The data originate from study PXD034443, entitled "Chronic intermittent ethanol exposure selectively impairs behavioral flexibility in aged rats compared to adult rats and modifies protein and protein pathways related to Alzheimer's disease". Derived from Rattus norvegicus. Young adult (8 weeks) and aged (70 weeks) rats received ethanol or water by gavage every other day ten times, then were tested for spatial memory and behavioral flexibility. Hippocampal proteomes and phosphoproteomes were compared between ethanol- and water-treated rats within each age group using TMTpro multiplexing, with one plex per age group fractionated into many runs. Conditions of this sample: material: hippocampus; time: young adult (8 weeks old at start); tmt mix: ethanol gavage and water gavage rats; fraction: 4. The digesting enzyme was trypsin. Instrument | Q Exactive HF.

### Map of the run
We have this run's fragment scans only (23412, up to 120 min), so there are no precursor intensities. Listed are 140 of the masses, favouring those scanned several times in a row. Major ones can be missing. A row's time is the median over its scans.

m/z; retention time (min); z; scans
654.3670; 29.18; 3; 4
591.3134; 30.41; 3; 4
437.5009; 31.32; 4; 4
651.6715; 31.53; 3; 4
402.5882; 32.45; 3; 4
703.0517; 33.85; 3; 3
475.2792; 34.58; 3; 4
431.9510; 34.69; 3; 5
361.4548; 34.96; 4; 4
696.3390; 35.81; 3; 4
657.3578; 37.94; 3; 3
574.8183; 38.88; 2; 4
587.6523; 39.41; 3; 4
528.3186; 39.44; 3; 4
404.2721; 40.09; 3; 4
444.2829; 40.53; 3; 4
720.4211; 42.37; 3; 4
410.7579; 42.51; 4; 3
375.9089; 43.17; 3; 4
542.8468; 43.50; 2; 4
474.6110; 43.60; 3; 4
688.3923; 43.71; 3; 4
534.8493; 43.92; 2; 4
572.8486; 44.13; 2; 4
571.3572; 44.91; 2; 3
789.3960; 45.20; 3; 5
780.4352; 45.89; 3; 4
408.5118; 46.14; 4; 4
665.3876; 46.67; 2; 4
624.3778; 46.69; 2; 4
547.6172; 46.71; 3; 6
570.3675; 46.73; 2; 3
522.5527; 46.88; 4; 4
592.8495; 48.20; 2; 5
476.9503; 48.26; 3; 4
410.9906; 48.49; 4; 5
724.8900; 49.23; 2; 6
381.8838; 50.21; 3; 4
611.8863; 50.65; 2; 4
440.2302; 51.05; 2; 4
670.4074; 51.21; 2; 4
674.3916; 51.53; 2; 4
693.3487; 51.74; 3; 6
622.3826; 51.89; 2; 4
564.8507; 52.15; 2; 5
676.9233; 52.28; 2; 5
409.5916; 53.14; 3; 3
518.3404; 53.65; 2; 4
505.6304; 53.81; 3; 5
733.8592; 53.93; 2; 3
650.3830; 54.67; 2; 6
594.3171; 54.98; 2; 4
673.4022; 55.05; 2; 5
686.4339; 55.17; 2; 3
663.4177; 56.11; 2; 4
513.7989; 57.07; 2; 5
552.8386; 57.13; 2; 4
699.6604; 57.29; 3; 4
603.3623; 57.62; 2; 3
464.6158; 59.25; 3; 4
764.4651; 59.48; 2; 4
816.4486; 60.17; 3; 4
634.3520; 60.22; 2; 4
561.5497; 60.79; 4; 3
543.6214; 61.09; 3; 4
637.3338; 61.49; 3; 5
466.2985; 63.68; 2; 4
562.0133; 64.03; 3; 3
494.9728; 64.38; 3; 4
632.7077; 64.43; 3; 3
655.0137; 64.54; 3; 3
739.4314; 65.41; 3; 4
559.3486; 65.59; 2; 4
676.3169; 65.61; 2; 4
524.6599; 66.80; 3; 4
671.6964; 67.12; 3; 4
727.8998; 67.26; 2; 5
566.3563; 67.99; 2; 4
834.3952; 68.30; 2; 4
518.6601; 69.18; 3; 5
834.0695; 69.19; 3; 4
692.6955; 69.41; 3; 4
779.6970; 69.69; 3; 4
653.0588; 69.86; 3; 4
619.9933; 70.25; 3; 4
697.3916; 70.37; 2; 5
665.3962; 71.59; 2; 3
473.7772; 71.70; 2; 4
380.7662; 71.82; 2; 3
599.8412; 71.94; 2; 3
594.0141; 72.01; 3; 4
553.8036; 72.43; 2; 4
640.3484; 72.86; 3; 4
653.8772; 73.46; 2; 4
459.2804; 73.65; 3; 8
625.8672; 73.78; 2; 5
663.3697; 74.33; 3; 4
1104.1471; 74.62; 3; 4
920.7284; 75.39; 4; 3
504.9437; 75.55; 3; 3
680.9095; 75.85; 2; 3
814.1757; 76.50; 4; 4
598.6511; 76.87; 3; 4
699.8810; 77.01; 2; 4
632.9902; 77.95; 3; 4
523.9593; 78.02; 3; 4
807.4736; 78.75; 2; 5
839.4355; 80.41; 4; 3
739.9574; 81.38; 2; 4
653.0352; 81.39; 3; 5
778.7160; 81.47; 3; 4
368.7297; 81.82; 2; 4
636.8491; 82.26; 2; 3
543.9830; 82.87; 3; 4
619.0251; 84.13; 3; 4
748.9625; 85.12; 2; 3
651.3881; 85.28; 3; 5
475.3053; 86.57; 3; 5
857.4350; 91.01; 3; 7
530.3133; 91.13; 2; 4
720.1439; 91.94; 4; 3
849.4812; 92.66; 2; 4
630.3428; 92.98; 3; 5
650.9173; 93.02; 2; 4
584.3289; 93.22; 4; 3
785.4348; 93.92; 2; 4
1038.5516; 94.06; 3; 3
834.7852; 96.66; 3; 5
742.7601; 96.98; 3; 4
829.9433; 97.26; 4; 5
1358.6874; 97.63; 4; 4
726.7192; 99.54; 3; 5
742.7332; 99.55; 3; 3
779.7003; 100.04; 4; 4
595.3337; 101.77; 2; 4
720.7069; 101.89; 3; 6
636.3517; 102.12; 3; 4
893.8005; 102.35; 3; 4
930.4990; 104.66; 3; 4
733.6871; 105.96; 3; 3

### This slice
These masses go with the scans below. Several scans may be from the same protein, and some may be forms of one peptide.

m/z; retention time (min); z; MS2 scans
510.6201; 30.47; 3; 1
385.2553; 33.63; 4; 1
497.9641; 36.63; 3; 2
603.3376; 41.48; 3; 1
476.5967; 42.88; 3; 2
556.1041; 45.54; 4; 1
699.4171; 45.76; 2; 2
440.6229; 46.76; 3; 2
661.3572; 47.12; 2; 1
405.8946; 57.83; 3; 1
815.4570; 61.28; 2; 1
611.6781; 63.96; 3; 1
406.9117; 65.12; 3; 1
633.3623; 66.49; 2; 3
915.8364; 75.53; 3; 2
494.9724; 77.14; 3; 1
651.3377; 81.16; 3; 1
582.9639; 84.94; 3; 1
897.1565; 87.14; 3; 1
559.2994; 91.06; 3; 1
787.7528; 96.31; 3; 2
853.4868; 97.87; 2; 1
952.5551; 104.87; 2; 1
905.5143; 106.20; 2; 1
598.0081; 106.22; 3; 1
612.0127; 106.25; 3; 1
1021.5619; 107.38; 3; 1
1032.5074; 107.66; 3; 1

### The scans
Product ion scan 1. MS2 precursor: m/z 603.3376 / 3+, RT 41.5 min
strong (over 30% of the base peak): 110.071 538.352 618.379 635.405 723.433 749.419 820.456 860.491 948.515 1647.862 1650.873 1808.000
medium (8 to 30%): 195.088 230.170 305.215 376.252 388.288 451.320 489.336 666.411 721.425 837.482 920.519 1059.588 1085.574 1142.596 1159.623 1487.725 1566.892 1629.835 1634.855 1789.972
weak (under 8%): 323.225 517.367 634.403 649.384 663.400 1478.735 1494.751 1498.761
Matches:
#1 [+304.2071]-AIEMAQHGQSK[+304.2071] (confident)
Source protein: BR serine/threonine kinase 2 (Brsk2, A0A8I5ZLC7)
Matched peaks: [(110.071, "imm H"), (195.088, "int. HG"), (305.215, "intact tag"), (376.252, "b1"), (451.320, "y1"), (489.336, "b2"), (538.352, "y2"), (618.379, "b3"), (649.384, "y3-NH3"), (666.411, "y3"), (721.425, "a4"), (723.433, "y4"), (749.419, "b4"), (820.456, "b5"), (860.491, "y5"), (920.519, "a6"), (948.515, "b6"), (1059.588, "y7"), (1085.574, "b7"), (1142.596, "b8"), (1808.000, "p")]

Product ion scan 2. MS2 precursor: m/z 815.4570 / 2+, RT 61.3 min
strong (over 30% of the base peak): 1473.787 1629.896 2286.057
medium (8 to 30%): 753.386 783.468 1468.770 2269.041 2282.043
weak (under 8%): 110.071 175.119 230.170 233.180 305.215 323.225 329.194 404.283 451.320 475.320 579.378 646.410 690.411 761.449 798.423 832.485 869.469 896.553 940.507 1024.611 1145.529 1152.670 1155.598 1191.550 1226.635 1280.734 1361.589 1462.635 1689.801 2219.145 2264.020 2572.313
Matches:
#1 [+304.2071]-VASGAAAEW[+31.9898]K[+304.2071] (possible)
Source protein: NADH-ubiquinone oxidoreductase 75 kDa subunit, mitochondrial (Ndufs1, Q66HF1), if the peptide is right
Matched peaks: [(305.215, "intact tag"), (404.283, "b1"), (451.320, "y1"), (475.320, "b2"), (690.411, "b5"), (761.449, "b6"), (832.485, "b7"), (869.469, "y4"), (940.507, "y5"), (1155.598, "y8"), (1226.635, "y9")]

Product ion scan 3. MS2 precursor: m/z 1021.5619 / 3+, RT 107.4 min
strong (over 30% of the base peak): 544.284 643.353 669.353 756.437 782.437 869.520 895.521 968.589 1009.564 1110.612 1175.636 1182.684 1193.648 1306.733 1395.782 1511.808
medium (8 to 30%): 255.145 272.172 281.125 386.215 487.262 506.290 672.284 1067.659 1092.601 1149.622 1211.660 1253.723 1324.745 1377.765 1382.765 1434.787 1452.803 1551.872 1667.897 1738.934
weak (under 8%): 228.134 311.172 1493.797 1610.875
Matches:
#1 [+304.2071]-SNYLLNTTIAGVEEADVVLLVGTNPR (confident)
Source protein: NADH-ubiquinone oxidoreductase 75 kDa subunit, mitochondrial (Ndufs1, Q66HF1)
Matched peaks: [(228.134, "int. LN"), (255.145, "y2-NH3"), (272.172, "y2"), (386.215, "y3"), (487.262, "y4"), (506.290, "b2"), (544.284, "y5"), (643.353, "y6"), (669.353, "b3"), (756.437, "y7"), (782.437, "b4"), (869.520, "y8"), (895.521, "b5"), (968.589, "y9"), (1009.564, "b6"), (1067.659, "y10"), (1092.601, "b7-H2O"), (1110.612, "b7"), (1182.684, "y11"), (1193.648, "b8-H2O"), (1211.660, "b8"), (1253.723, "y12"), (1306.733, "b9-H2O"), (1324.745, "b9"), (1377.765, "b10-H2O"), (1382.765, "y13"), (1395.782, "b10"), (1434.787, "b11-H2O"), (1452.803, "b11"), (1493.797, "y14-H2O"), (1511.808, "y14"), (1551.872, "b12"), (1610.875, "y15"), (1667.897, "y16"), (1738.934, "y17")]

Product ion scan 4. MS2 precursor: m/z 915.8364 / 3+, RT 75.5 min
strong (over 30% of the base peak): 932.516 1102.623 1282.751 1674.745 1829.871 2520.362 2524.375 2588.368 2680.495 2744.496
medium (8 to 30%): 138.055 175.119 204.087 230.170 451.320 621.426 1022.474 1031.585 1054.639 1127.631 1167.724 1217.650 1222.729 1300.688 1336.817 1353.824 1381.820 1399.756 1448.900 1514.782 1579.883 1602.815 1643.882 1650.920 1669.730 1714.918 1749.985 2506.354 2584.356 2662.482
Matches:
#1 [+304.2071]-K[+304.2071]TESIDVM[+15.9949]DAVGSNIVVSTR (probable)
Source protein: NADH-ubiquinone oxidoreductase 75 kDa subunit, mitochondrial (Ndufs1, Q66HF1)
Matched peaks: [(175.119, "y1"), (932.516, "y9"), (1031.585, "y10"), (1054.639, "b4"), (1102.623, "y11"), (1167.724, "b5"), (1217.650, "y12"), (1282.751, "b6"), (1300.688, "y13-CH4SO"), (1353.824, "a7"), (1381.820, "b7"), (1399.756, "y14-CH4SO"), (1514.782, "y15-CH4SO"), (1579.883, "b9-CH4SO"), (1643.882, "b9"), (1650.920, "b10-CH4SO"), (1714.918, "b10"), (1749.985, "b11-CH4SO")]

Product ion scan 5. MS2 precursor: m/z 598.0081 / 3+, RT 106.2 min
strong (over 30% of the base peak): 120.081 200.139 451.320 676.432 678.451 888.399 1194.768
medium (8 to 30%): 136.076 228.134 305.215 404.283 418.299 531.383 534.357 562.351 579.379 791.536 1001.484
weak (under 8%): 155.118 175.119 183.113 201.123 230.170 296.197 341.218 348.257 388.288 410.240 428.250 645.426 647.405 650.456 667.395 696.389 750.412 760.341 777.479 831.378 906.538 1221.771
Matches:
#1 [+304.2071]-LLFLLGADGGC[+57.0215]IT[-18.0106]R (possible)
#2 [+304.2071]-LLFLLGAD[-18.0106]GGC[+57.0215]ITR (unlikely)
Source protein: NADH-ubiquinone oxidoreductase 75 kDa subunit, mitochondrial (Ndufs1, Q66HF1)
Matched peaks, taking the likeliest candidate: [(120.081, "imm F"), (175.119, "y1"), (305.215, "intact tag"), (418.299, "b1"), (531.383, "b2"), (650.456, "a3"), (678.451, "b3"), (760.341, "y7"), (791.536, "b4"), (831.378, "y8"), (888.399, "y9"), (1001.484, "y10")]

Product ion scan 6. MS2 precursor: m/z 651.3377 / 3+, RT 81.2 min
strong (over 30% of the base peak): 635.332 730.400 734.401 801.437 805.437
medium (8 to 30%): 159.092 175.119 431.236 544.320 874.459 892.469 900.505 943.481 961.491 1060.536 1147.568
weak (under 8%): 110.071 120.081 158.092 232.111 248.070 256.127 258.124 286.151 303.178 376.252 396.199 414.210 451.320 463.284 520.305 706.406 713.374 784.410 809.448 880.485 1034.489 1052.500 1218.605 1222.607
Matches:
#1 [+304.2071]-ASGDVASC[+57.0215]VAWLQQR (confident)
Source protein: Spermatogenesis associated 2-like (Spata2L, A0ABK0M6R4)
Matched peaks: [(158.092, "y1-NH3"), (159.092, "imm W"), (175.119, "y1"), (248.070, "int. SC[+57.0215]"), (258.124, "int. AW"), (286.151, "y2-NH3"), (303.178, "y2"), (376.252, "b1"), (414.210, "y3-NH3"), (431.236, "y3"), (463.284, "b2"), (520.305, "b3"), (544.320, "y4"), (635.332, "b4"), (706.406, "a5"), (713.374, "y5-NH3"), (730.400, "y5"), (734.401, "b5"), (784.410, "y6-NH3"), (801.437, "y6"), (805.437, "b6"), (874.459, "b7-H2O"), (892.469, "b7"), (900.505, "y7"), (1034.489, "b8-H2O"), (1052.500, "b8"), (1060.536, "y8"), (1147.568, "y9"), (1218.605, "y10"), (1222.607, "b10")]

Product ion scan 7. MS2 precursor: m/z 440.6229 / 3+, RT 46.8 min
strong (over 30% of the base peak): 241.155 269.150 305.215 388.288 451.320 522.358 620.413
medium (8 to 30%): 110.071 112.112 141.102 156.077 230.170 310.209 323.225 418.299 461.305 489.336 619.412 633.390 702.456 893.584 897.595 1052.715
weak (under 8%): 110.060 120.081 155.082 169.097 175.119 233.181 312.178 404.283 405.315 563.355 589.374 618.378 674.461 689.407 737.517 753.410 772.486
Matches:
#1 [+304.2071]-VVPTPAK[+304.2071] (unlikely)
Source protein: a variant or close relative of Nucleolin (Ncl, P13383), if the peptide is right
Matched peaks: [(305.215, "intact tag"), (310.209, "y3 2+"), (404.283, "b1"), (451.320, "y1"), (522.358, "y2"), (619.412, "y3")]

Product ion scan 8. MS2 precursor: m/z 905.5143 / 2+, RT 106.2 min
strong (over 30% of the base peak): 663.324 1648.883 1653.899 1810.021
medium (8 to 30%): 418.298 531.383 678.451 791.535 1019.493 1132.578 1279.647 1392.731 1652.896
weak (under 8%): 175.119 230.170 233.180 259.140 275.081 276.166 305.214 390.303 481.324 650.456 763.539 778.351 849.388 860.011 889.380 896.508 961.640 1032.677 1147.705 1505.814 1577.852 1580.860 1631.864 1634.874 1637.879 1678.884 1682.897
Matches:
#1 [+304.2071]-LLFLLGADGGC[+57.0215]ITR (confident)
Source protein: NADH-ubiquinone oxidoreductase 75 kDa subunit, mitochondrial (Ndufs1, Q66HF1)
Matched peaks: [(175.119, "y1"), (259.140, "y2-NH3"), (275.081, "int. GGC[+57.0215]"), (276.166, "y2"), (305.214, "intact tag"), (390.303, "a1"), (418.298, "b1"), (531.383, "b2"), (650.456, "a3"), (663.324, "y6"), (678.451, "b3"), (763.539, "a4"), (778.351, "y7"), (791.535, "b4"), (849.388, "y8"), (889.380, "y9-NH3"), (896.508, "p-H2O 2+"), (961.640, "b6"), (1019.493, "y10"), (1032.677, "b7"), (1132.578, "y11"), (1147.705, "b8"), (1279.647, "y12"), (1392.731, "y13"), (1810.021, "p")]

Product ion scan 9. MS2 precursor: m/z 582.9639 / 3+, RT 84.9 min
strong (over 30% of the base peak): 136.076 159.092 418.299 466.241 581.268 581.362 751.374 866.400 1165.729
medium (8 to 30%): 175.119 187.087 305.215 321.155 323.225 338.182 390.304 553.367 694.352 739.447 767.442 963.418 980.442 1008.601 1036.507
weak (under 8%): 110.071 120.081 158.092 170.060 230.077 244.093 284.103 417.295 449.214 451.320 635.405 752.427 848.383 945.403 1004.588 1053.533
Matches:
#1 [+304.2071]-IYWNDGLDQYR (confident)
Source protein: Bifunctional 3'-phosphoadenosine 5'-phosphosulfate synthase 1 (Papss1, A0A0G2K0L0)
Matched peaks: [(136.076, "imm Y"), (158.092, "y1-NH3"), (159.092, "imm W"), (175.119, "y1"), (230.077, "int. ND"), (244.093, "int. DQ"), (305.215, "intact tag"), (321.155, "y2-NH3"), (338.182, "y2"), (390.304, "a1"), (418.299, "b1"), (449.214, "y3-NH3"), (466.241, "y3"), (553.367, "a2"), (581.268, "y4"), (581.362, "b2"), (694.352, "y5"), (739.447, "a3"), (751.374, "y6"), (767.442, "b3"), (848.383, "y7-H2O"), (866.400, "y7"), (963.418, "y8-NH3"), (980.442, "y8"), (1036.507, "b6-NH3"), (1053.533, "b6")]

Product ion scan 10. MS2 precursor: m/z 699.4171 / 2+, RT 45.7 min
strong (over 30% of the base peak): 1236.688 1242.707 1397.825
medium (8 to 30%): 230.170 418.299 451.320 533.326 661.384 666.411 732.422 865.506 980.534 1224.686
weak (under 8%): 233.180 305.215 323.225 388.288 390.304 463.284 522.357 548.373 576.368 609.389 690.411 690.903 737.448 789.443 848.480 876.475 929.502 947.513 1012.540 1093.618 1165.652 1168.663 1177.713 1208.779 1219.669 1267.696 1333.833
Matches:
#1 [+304.2071]-LDQAGSAK[+304.2071] (confident)
Source protein: Wiskott-Aldrich syndrome protein family member (Wasf3, A0A8I6G8L2)
Matched peaks: [(305.215, "intact tag"), (390.304, "a1"), (418.299, "b1"), (451.320, "y1"), (522.357, "y2"), (533.326, "b2"), (609.389, "y3"), (661.384, "b3"), (666.411, "y4"), (690.411, "p-H2O 2+"), (690.903, "p-NH3 2+"), (732.422, "b4"), (737.448, "y5"), (789.443, "b5"), (848.480, "y6-NH3"), (865.506, "y6"), (876.475, "b6"), (929.502, "b7-H2O"), (947.513, "b7"), (980.534, "y7"), (1397.825, "p")]

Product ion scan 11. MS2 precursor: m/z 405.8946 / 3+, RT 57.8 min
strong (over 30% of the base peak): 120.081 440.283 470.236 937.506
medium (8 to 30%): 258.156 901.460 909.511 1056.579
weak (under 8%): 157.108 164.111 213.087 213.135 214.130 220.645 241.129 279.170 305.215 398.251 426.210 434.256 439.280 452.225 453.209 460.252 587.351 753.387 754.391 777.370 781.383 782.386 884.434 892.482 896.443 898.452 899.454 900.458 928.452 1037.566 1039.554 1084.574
Matches:
#1 [+304.2071]-RTPDYFL (likely)
Source protein: Serine/threonine-protein phosphatase 2A catalytic subunit alpha isoform (Ppp2ca, P63331) (or a close relative), if the peptide is right
Matched peaks: [(120.081, "imm F"), (279.170, "y2"), (305.215, "intact tag"), (460.252, "b5-H2O 2+"), (909.511, "a5"), (937.506, "b5"), (1056.579, "a6"), (1084.574, "b6")]

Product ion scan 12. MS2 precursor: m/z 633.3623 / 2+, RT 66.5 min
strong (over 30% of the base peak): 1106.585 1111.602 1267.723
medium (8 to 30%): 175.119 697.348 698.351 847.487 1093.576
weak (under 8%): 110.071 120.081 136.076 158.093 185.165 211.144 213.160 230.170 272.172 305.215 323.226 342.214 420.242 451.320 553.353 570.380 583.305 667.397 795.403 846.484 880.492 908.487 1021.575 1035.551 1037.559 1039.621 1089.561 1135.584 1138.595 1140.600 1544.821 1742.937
Matches:
#1 [+304.2071]-DYNPLLAR (probable)
Source protein: Microtubule-associated protein RP/EB family member 3 (Mapre3, Q5XIT1)
Matched peaks: [(136.076, "imm Y"), (158.093, "y1-NH3"), (175.119, "y1"), (305.215, "intact tag"), (342.214, "y6 2+"), (420.242, "b1"), (583.305, "b2"), (697.348, "b3"), (846.484, "y7")]

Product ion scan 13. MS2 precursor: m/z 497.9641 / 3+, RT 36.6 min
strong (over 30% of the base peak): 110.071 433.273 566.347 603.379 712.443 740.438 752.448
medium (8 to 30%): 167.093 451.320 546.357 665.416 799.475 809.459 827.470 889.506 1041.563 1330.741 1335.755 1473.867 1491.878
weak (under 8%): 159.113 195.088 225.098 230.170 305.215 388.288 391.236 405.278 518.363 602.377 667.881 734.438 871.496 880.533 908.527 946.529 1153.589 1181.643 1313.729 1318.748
Matches:
#1 [+304.2071]-QLGHSVDK[+304.2071] (confident)
Source protein: Elongator complex protein 3 (Elp3, D4ACM1)
Matched peaks: [(110.071, "imm H"), (167.093, "int. GH-CO"), (195.088, "int. GH"), (225.098, "int. HS"), (305.215, "intact tag"), (405.278, "a1"), (433.273, "b1"), (451.320, "y1"), (518.363, "a2"), (546.357, "b2"), (566.347, "y2"), (603.379, "b3"), (665.416, "y3"), (712.443, "a4"), (734.438, "y4-H2O"), (740.438, "b4"), (752.448, "y4"), (799.475, "a5"), (809.459, "b5-H2O"), (827.470, "b5"), (871.496, "y5-H2O"), (889.506, "y5"), (908.527, "b6-H2O"), (946.529, "y6"), (1041.563, "b7"), (1491.878, "p")]

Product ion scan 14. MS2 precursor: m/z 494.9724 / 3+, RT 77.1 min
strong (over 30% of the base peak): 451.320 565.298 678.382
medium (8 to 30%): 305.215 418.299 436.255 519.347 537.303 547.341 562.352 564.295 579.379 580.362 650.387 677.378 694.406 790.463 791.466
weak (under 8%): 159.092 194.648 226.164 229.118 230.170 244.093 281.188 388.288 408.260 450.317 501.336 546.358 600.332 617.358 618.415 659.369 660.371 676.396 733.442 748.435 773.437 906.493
Matches:
#1 [+304.2071]-LTVDGLEK[+304.2071] (confident)
Source protein: Microtubule-associated protein RP/EB family member 3 (Mapre3, Q5XIT1)
Matched peaks: [(226.164, "y1 2+"), (305.215, "intact tag"), (418.299, "b1"), (451.320, "y1"), (501.336, "b2-H2O"), (519.347, "b2"), (562.352, "y2-H2O"), (580.362, "y2"), (618.415, "b3"), (733.442, "b4"), (790.463, "b5")]

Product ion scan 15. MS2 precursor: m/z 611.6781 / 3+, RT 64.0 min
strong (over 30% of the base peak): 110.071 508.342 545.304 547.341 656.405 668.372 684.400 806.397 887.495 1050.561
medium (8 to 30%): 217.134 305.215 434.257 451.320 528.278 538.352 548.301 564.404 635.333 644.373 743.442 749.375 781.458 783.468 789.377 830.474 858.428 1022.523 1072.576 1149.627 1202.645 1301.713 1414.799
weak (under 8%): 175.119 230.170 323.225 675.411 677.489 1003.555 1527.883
Matches:
#1 [+304.2071]-ELHVYGSVVPVSSR (confident)
Source protein: Elongator complex protein 3 (Elp3, D4ACM1)
Matched peaks: [(110.071, "imm H"), (175.119, "y1"), (305.215, "intact tag"), (434.257, "b1"), (528.278, "y5-NH3"), (545.304, "y5"), (547.341, "b2"), (635.333, "y12-NH3 2+"), (644.373, "y6"), (656.405, "a3"), (684.400, "b3"), (743.442, "y7"), (783.468, "b4"), (830.474, "y8"), (887.495, "y9"), (1003.555, "b6"), (1050.561, "y10"), (1072.576, "b7-H2O"), (1149.627, "y11")]
Apparently also in the isolation window: [+304.2071]-EGGSNGPFLC[+57.0215]GK[+304.2071]/3 at m/z 610.99, with y1 451.320, y2 508.342, b3 548.301, y3 668.372, b5 749.375, y4 781.458, b6 806.397

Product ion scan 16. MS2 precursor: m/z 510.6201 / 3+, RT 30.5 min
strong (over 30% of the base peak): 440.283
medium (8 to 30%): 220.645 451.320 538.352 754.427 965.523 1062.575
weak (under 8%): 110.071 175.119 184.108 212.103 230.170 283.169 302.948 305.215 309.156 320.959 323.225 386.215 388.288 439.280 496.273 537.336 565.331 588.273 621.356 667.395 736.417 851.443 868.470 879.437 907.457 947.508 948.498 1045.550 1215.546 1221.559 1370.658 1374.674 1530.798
Matches:
#1 [+304.2071]-YPPNSESK[+304.2071] (confident)
Source protein: Aldehyde dehydrogenase family 3 member A2 (Aldh3a2, P30839)
Matched peaks: [(184.108, "int. PN-CO"), (212.103, "int. PN"), (305.215, "intact tag"), (309.156, "int. PPN"), (440.283, "a1"), (451.320, "y1"), (537.336, "a2"), (538.352, "y2"), (565.331, "b2"), (667.395, "y3"), (736.417, "y4-H2O"), (754.427, "y4"), (851.443, "y5-NH3"), (868.470, "y5"), (947.508, "y6-H2O"), (948.498, "y6-NH3"), (965.523, "y6"), (1045.550, "y7-NH3"), (1062.575, "y7")]

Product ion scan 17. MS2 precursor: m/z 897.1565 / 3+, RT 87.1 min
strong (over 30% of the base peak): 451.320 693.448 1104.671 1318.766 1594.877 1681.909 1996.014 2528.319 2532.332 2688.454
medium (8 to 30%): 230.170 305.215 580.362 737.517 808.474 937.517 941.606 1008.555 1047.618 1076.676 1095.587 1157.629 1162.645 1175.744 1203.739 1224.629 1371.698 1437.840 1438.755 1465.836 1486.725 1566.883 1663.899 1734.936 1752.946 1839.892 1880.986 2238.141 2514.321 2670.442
Matches:
#1 [+304.2071]-K[+304.2071]FGYVDFESAEDLEK[+304.2071] (confident)
Source protein: Nucleolin (Ncl, P13383)
Matched peaks: [(305.215, "intact tag"), (451.320, "y1"), (580.362, "y2"), (693.448, "y3"), (737.517, "b1"), (808.474, "y4"), (937.517, "y5"), (941.606, "b3"), (1008.555, "y6"), (1076.676, "a4"), (1095.587, "y7"), (1104.671, "b4"), (1175.744, "a5"), (1203.739, "b5"), (1224.629, "y8"), (1318.766, "b6"), (1371.698, "y9"), (1437.840, "a7"), (1465.836, "b7"), (1486.725, "y10"), (1566.883, "a8"), (1594.877, "b8"), (1663.899, "b9-H2O"), (1681.909, "b9"), (1734.936, "b10-H2O"), (1752.946, "b10")]

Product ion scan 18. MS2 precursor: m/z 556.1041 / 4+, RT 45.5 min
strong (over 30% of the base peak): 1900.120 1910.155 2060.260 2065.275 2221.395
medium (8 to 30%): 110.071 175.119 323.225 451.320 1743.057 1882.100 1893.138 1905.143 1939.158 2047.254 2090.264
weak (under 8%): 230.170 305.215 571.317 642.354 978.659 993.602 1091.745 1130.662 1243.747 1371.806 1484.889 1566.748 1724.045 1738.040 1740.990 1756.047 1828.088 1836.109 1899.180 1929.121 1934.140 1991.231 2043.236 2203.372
Matches: none found

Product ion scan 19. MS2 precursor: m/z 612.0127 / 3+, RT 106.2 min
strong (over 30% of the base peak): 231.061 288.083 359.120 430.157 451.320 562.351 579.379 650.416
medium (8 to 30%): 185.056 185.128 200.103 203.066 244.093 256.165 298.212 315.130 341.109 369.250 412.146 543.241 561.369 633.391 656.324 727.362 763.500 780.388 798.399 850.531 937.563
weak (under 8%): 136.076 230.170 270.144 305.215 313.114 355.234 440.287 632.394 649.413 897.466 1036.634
Matches:
#1 DDGAAILAAVSSIAQK[+304.2071] (confident)
Source protein: NADH-ubiquinone oxidoreductase 75 kDa subunit, mitochondrial (Ndufs1, Q66HF1)
Matched peaks: [(185.128, "int. AI"), (200.103, "int. AQ"), (203.066, "a2"), (231.061, "b2"), (244.093, "int. DGA"), (256.165, "int. AAI"), (288.083, "b3"), (298.212, "int. AIL"), (305.215, "intact tag"), (315.130, "int. DGAA"), (341.109, "b4-H2O"), (355.234, "int. LAAV"), (359.120, "b4"), (369.250, "int. AAIL"), (412.146, "b5-H2O"), (430.157, "b5"), (451.320, "y1"), (543.241, "b6"), (561.369, "y2-H2O"), (562.351, "y2-NH3"), (579.379, "y2"), (633.391, "y3-NH3"), (650.416, "y3"), (656.324, "b7"), (727.362, "b8"), (763.500, "y4"), (780.388, "b9-H2O"), (798.399, "b9"), (850.531, "y5"), (897.466, "b10"), (937.563, "y6"), (1036.634, "y7")]

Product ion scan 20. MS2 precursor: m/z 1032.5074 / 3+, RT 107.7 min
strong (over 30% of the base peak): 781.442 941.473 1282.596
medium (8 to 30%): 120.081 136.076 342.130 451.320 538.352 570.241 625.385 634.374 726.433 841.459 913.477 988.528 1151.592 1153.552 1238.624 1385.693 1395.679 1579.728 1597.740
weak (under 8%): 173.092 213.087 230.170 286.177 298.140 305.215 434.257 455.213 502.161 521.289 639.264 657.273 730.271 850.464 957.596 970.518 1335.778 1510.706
Matches:
#1 [+304.2071]-ESLFC[+57.0215]PDELDSLFSYFDTSSK[+304.2071] (confident)
Source protein: Arf-GAP with coiled-coil, ANK repeat and PH domain-containing protein (Acap2, A0A8I5ZV04)
Matched peaks: [(120.081, "imm F"), (136.076, "imm Y"), (213.087, "int. PD"), (305.215, "intact tag"), (342.130, "int. PDE"), (434.257, "b1"), (451.320, "y1"), (455.213, "int. PDEL"), (502.161, "int. C[+57.0215]PDE"), (521.289, "b2"), (538.352, "y2"), (570.241, "int. PDELD"), (625.385, "y3"), (634.374, "b3"), (657.273, "int. PDELDS"), (726.433, "y4"), (781.442, "b4"), (841.459, "y5"), (913.477, "a5"), (941.473, "b5"), (970.518, "y6-H2O"), (988.528, "y6"), (1151.592, "y7"), (1153.552, "b7"), (1238.624, "y8"), (1282.596, "b8"), (1385.693, "y9"), (1395.679, "b9"), (1510.706, "b10"), (1579.728, "b11-H2O"), (1597.740, "b11")]

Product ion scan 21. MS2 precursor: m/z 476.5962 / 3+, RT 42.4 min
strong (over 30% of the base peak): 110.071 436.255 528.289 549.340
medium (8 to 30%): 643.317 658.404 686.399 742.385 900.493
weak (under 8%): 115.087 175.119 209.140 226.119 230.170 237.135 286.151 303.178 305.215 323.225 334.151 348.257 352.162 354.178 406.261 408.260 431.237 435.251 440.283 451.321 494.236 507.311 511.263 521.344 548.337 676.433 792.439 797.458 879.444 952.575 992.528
Matches:
#1 [+304.2071]-MLHVDPQQR (confident)
Source protein: Ribosomal protein S6 kinase (Rps6ka2, A0A8I6AWJ2)
Matched peaks: [(110.071, "imm H"), (175.119, "y1"), (209.140, "int. HV-CO"), (226.119, "int. PQ"), (237.135, "int. HV"), (286.151, "y2-NH3"), (303.178, "y2"), (305.215, "intact tag"), (352.162, "int. HVD"), (354.178, "int. PQQ"), (408.260, "a1"), (431.237, "y3"), (436.255, "b1"), (511.263, "y4-NH3"), (521.344, "a2"), (528.289, "y4"), (549.340, "b2"), (643.317, "y5"), (658.404, "a3"), (686.399, "b3"), (742.385, "y6"), (879.444, "y7"), (900.493, "b5"), (992.528, "y8")]

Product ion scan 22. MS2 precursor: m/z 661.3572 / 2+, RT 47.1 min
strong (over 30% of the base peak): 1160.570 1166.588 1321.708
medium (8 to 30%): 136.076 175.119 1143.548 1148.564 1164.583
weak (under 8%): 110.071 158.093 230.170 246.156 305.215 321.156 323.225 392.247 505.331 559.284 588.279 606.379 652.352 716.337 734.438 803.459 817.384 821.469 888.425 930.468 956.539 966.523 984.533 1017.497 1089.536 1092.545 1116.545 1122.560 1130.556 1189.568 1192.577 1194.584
Matches:
#1 [+304.2071]-SITQSYYR (confident)
Source protein: Ras-related protein Rab-30 (Rab30, A6I665)
Matched peaks: [(136.076, "imm Y"), (158.093, "y1-NH3"), (175.119, "y1"), (305.215, "intact tag"), (321.156, "y2-NH3"), (392.247, "b1"), (505.331, "b2"), (588.279, "y4"), (606.379, "b3"), (652.352, "p-H2O 2+"), (716.337, "y5"), (734.438, "b4"), (803.459, "b5-H2O"), (817.384, "y6"), (821.469, "b5"), (930.468, "y7"), (956.539, "a6"), (966.523, "b6-H2O"), (984.533, "b6"), (1321.708, "p")]

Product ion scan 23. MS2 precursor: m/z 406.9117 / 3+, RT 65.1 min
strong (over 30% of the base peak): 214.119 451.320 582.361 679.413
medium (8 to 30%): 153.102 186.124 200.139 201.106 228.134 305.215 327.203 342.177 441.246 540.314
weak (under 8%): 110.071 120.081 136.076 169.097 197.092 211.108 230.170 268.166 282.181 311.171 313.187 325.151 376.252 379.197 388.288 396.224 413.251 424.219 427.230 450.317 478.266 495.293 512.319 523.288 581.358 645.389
Matches:
#1 VNINVPMK[+304.2071] (confident)
Source protein: Cullin-1 (Cul1, A0A8I5Y0H0)
Matched peaks: [(186.124, "a2"), (197.092, "b2-NH3"), (200.139, "int. NI-CO"), (214.119, "b2"), (228.134, "int. NI"), (305.215, "intact tag"), (311.171, "int. NVP"), (327.203, "b3"), (342.177, "int. NIN"), (413.251, "a4"), (424.219, "b4-NH3"), (441.246, "b4"), (451.320, "y1"), (512.319, "a5"), (523.288, "b5-NH3"), (540.314, "b5"), (582.361, "y2"), (679.413, "y3")]

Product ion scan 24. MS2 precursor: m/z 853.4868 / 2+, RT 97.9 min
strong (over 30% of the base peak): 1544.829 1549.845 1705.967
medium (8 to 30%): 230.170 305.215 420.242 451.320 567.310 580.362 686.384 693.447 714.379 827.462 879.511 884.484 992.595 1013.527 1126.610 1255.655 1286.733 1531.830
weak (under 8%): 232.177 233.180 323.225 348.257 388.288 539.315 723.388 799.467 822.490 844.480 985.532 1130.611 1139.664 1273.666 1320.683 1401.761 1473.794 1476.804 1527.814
Matches:
#1 [+304.2071]-DFFLGELEK[+304.2071] (confident)
Source protein: Triple functional domain protein (Trio, F1M0Z1)
Matched peaks: [(305.215, "intact tag"), (420.242, "b1"), (451.320, "y1"), (539.315, "a2"), (567.310, "b2"), (580.362, "y2"), (686.384, "a3"), (693.447, "y3"), (714.379, "b3"), (799.467, "a4"), (822.490, "y4"), (827.462, "b4"), (844.480, "p-H2O 2+"), (879.511, "y5"), (884.484, "b5"), (985.532, "a6"), (992.595, "y6"), (1013.527, "b6"), (1126.610, "b7"), (1139.664, "y7"), (1255.655, "b8"), (1286.733, "y8"), (1705.967, "p")]

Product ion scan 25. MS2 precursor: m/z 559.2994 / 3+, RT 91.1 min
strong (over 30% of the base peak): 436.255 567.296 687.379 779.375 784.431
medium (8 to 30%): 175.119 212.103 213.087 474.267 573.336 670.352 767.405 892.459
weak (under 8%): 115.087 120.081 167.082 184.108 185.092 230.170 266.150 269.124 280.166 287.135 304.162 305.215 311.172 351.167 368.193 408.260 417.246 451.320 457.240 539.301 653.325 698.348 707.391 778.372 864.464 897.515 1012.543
Matches:
#1 [+304.2071]-MMPDLPNVGLER (confident)
Source protein: Elongator complex protein 3 (Elp3, D4ACM1)
Matched peaks: [(175.119, "y1"), (184.108, "int. PN-CO"), (185.092, "int. PD-CO"), (212.103, "int. PN"), (213.087, "int. PD"), (287.135, "y2-NH3"), (304.162, "y2"), (305.215, "intact tag"), (311.172, "int. PNV"), (368.193, "int. PNVG"), (408.260, "a1"), (417.246, "y3"), (436.255, "b1"), (457.240, "y4-NH3"), (474.267, "y4"), (539.301, "a2"), (567.296, "b2"), (573.336, "y5"), (670.352, "y6-NH3"), (687.379, "y6"), (767.405, "y7-NH3"), (779.375, "b4"), (784.431, "y7"), (864.464, "a5"), (892.459, "b5"), (897.515, "y8"), (1012.543, "y9")]

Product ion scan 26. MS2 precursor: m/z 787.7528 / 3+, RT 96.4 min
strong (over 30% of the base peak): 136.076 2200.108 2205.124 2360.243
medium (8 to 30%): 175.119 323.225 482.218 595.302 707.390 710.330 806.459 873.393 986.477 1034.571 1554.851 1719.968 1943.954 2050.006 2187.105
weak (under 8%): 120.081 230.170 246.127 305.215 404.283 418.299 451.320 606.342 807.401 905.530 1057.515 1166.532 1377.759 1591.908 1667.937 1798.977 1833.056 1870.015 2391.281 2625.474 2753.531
Matches:
#1 [+304.2071]-LSEK[+304.2071]ETEELMAWMR (probable)
Source protein: Heat shock protein 75 kDa, mitochondrial (Trap1, Q5XHZ0)
Matched peaks: [(175.119, "y1"), (305.215, "intact tag"), (418.299, "b1"), (807.401, "y6"), (1166.532, "y9"), (1554.851, "b8"), (1667.937, "b9"), (1798.977, "b10"), (1870.015, "b11"), (1943.954, "y13")]

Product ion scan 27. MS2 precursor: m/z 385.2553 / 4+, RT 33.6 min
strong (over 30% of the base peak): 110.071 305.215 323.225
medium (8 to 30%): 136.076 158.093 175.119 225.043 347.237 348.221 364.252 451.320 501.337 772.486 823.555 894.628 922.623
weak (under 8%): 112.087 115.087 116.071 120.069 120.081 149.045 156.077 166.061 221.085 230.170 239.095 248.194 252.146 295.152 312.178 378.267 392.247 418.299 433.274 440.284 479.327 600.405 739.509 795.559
Matches: unidentified

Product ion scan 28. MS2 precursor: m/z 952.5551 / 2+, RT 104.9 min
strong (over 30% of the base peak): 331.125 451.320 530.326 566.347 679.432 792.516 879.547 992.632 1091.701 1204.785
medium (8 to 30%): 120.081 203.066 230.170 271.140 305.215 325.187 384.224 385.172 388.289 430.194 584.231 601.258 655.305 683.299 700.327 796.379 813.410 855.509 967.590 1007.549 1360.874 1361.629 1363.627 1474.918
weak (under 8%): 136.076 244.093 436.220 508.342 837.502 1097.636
Matches:
#1 SDQVNGVLVLSLLDK[+304.2071] (confident)
Source protein: Caveolae-associated protein 1 (Cavin1, P85125)
Matched peaks: [(203.066, "b2"), (244.093, "int. DQ"), (271.140, "int. VNG"), (305.215, "intact tag"), (331.125, "b3"), (384.224, "int. NGVL"), (430.194, "b4"), (451.320, "y1"), (566.347, "y2"), (584.231, "b6-NH3"), (601.258, "b6"), (679.432, "y3"), (683.299, "b7-NH3"), (700.327, "b7"), (792.516, "y4"), (796.379, "b8-NH3"), (813.410, "b8"), (879.547, "y5"), (992.632, "y6"), (1007.549, "b10-H2O"), (1091.701, "y7"), (1204.785, "y8"), (1360.874, "y10"), (1474.918, "y11")]

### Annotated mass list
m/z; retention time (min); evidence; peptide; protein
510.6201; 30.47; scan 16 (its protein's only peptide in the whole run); [+304.2071]-YPPNSESK[+304.2071]; Aldh3a2 (rests on one peptide)
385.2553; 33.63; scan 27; unassigned; -
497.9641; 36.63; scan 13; [+304.2071]-QLGHSVDK[+304.2071]; Elp3
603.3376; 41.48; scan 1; [+304.2071]-AIEMAQHGQSK[+304.2071]; Brsk2
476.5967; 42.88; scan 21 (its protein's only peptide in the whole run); [+304.2071]-MLHVDPQQR; Rps6ka2 (rests on one peptide)
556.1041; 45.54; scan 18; unassigned; -
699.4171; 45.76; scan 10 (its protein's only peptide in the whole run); [+304.2071]-LDQAGSAK[+304.2071]; Wasf3 (rests on one peptide)
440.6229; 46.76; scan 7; [+304.2071]-VVPTPAK[+304.2071] (only a guess); a variant or close relative of Ncl, if the peptide is right
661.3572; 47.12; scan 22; [+304.2071]-SITQSYYR; Rab30
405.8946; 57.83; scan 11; [+304.2071]-RTPDYFL (uncertain); Ppp2ca (or a close relative), if the peptide is right
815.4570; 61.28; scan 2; [+304.2071]-VASGAAAEW[+31.9898]K[+304.2071] (only a guess); Ndufs1, if the peptide is right
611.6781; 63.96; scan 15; [+304.2071]-ELHVYGSVVPVSSR; Elp3
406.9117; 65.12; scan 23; VNINVPMK[+304.2071]; Cul1
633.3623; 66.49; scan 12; [+304.2071]-DYNPLLAR; Mapre3
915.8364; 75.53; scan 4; [+304.2071]-K[+304.2071]TESIDVM[+15.9949]DAVGSNIVVSTR; Ndufs1
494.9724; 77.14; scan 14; [+304.2071]-LTVDGLEK[+304.2071]; Mapre3
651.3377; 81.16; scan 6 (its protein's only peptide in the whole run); [+304.2071]-ASGDVASC[+57.0215]VAWLQQR; Spata2L (rests on one peptide)
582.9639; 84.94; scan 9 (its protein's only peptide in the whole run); [+304.2071]-IYWNDGLDQYR; Papss1 (rests on one peptide)
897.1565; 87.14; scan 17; [+304.2071]-K[+304.2071]FGYVDFESAEDLEK[+304.2071]; Ncl
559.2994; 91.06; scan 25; [+304.2071]-MMPDLPNVGLER; Elp3
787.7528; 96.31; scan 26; [+304.2071]-LSEK[+304.2071]ETEELMAWMR; Trap1
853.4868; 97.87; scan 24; [+304.2071]-DFFLGELEK[+304.2071]; Trio
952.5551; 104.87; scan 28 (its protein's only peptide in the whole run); SDQVNGVLVLSLLDK[+304.2071]; Cavin1 (rests on one peptide)
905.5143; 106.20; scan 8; [+304.2071]-LLFLLGADGGC[+57.0215]ITR; Ndufs1
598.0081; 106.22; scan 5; [+304.2071]-LLFLLGADGGC[+57.0215]IT[-18.0106]R (site uncertain); Ndufs1
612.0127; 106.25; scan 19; DDGAAILAAVSSIAQK[+304.2071]; Ndufs1
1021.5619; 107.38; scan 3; [+304.2071]-SNYLLNTTIAGVEEADVVLLVGTNPR; Ndufs1
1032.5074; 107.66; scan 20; [+304.2071]-ESLFC[+57.0215]PDELDSLFSYFDTSSK[+304.2071]; Acap2

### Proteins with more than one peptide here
- Scans 3, 4, 5, 8 and 19: 4 peptides of NADH-ubiquinone oxidoreductase 75 kDa subunit, mitochondrial (Ndufs1, Q66HF1). These scans cover residues 247-266, 383-408, 484-499 and 544-557 of its 727 residues. Scan 2 may belong here too.
- Scans 12 and 14: 2 peptides of Microtubule-associated protein RP/EB family member 3 (Mapre3, Q5XIT1). These scans cover residues 123-130 and 214-221 of its 281 residues.
- Scans 13, 15 and 25: 3 peptides of Elongator complex protein 3 (Elp3, D4ACM1). These scans cover residues 164-171, 292-303 and 481-494 of its 554 residues.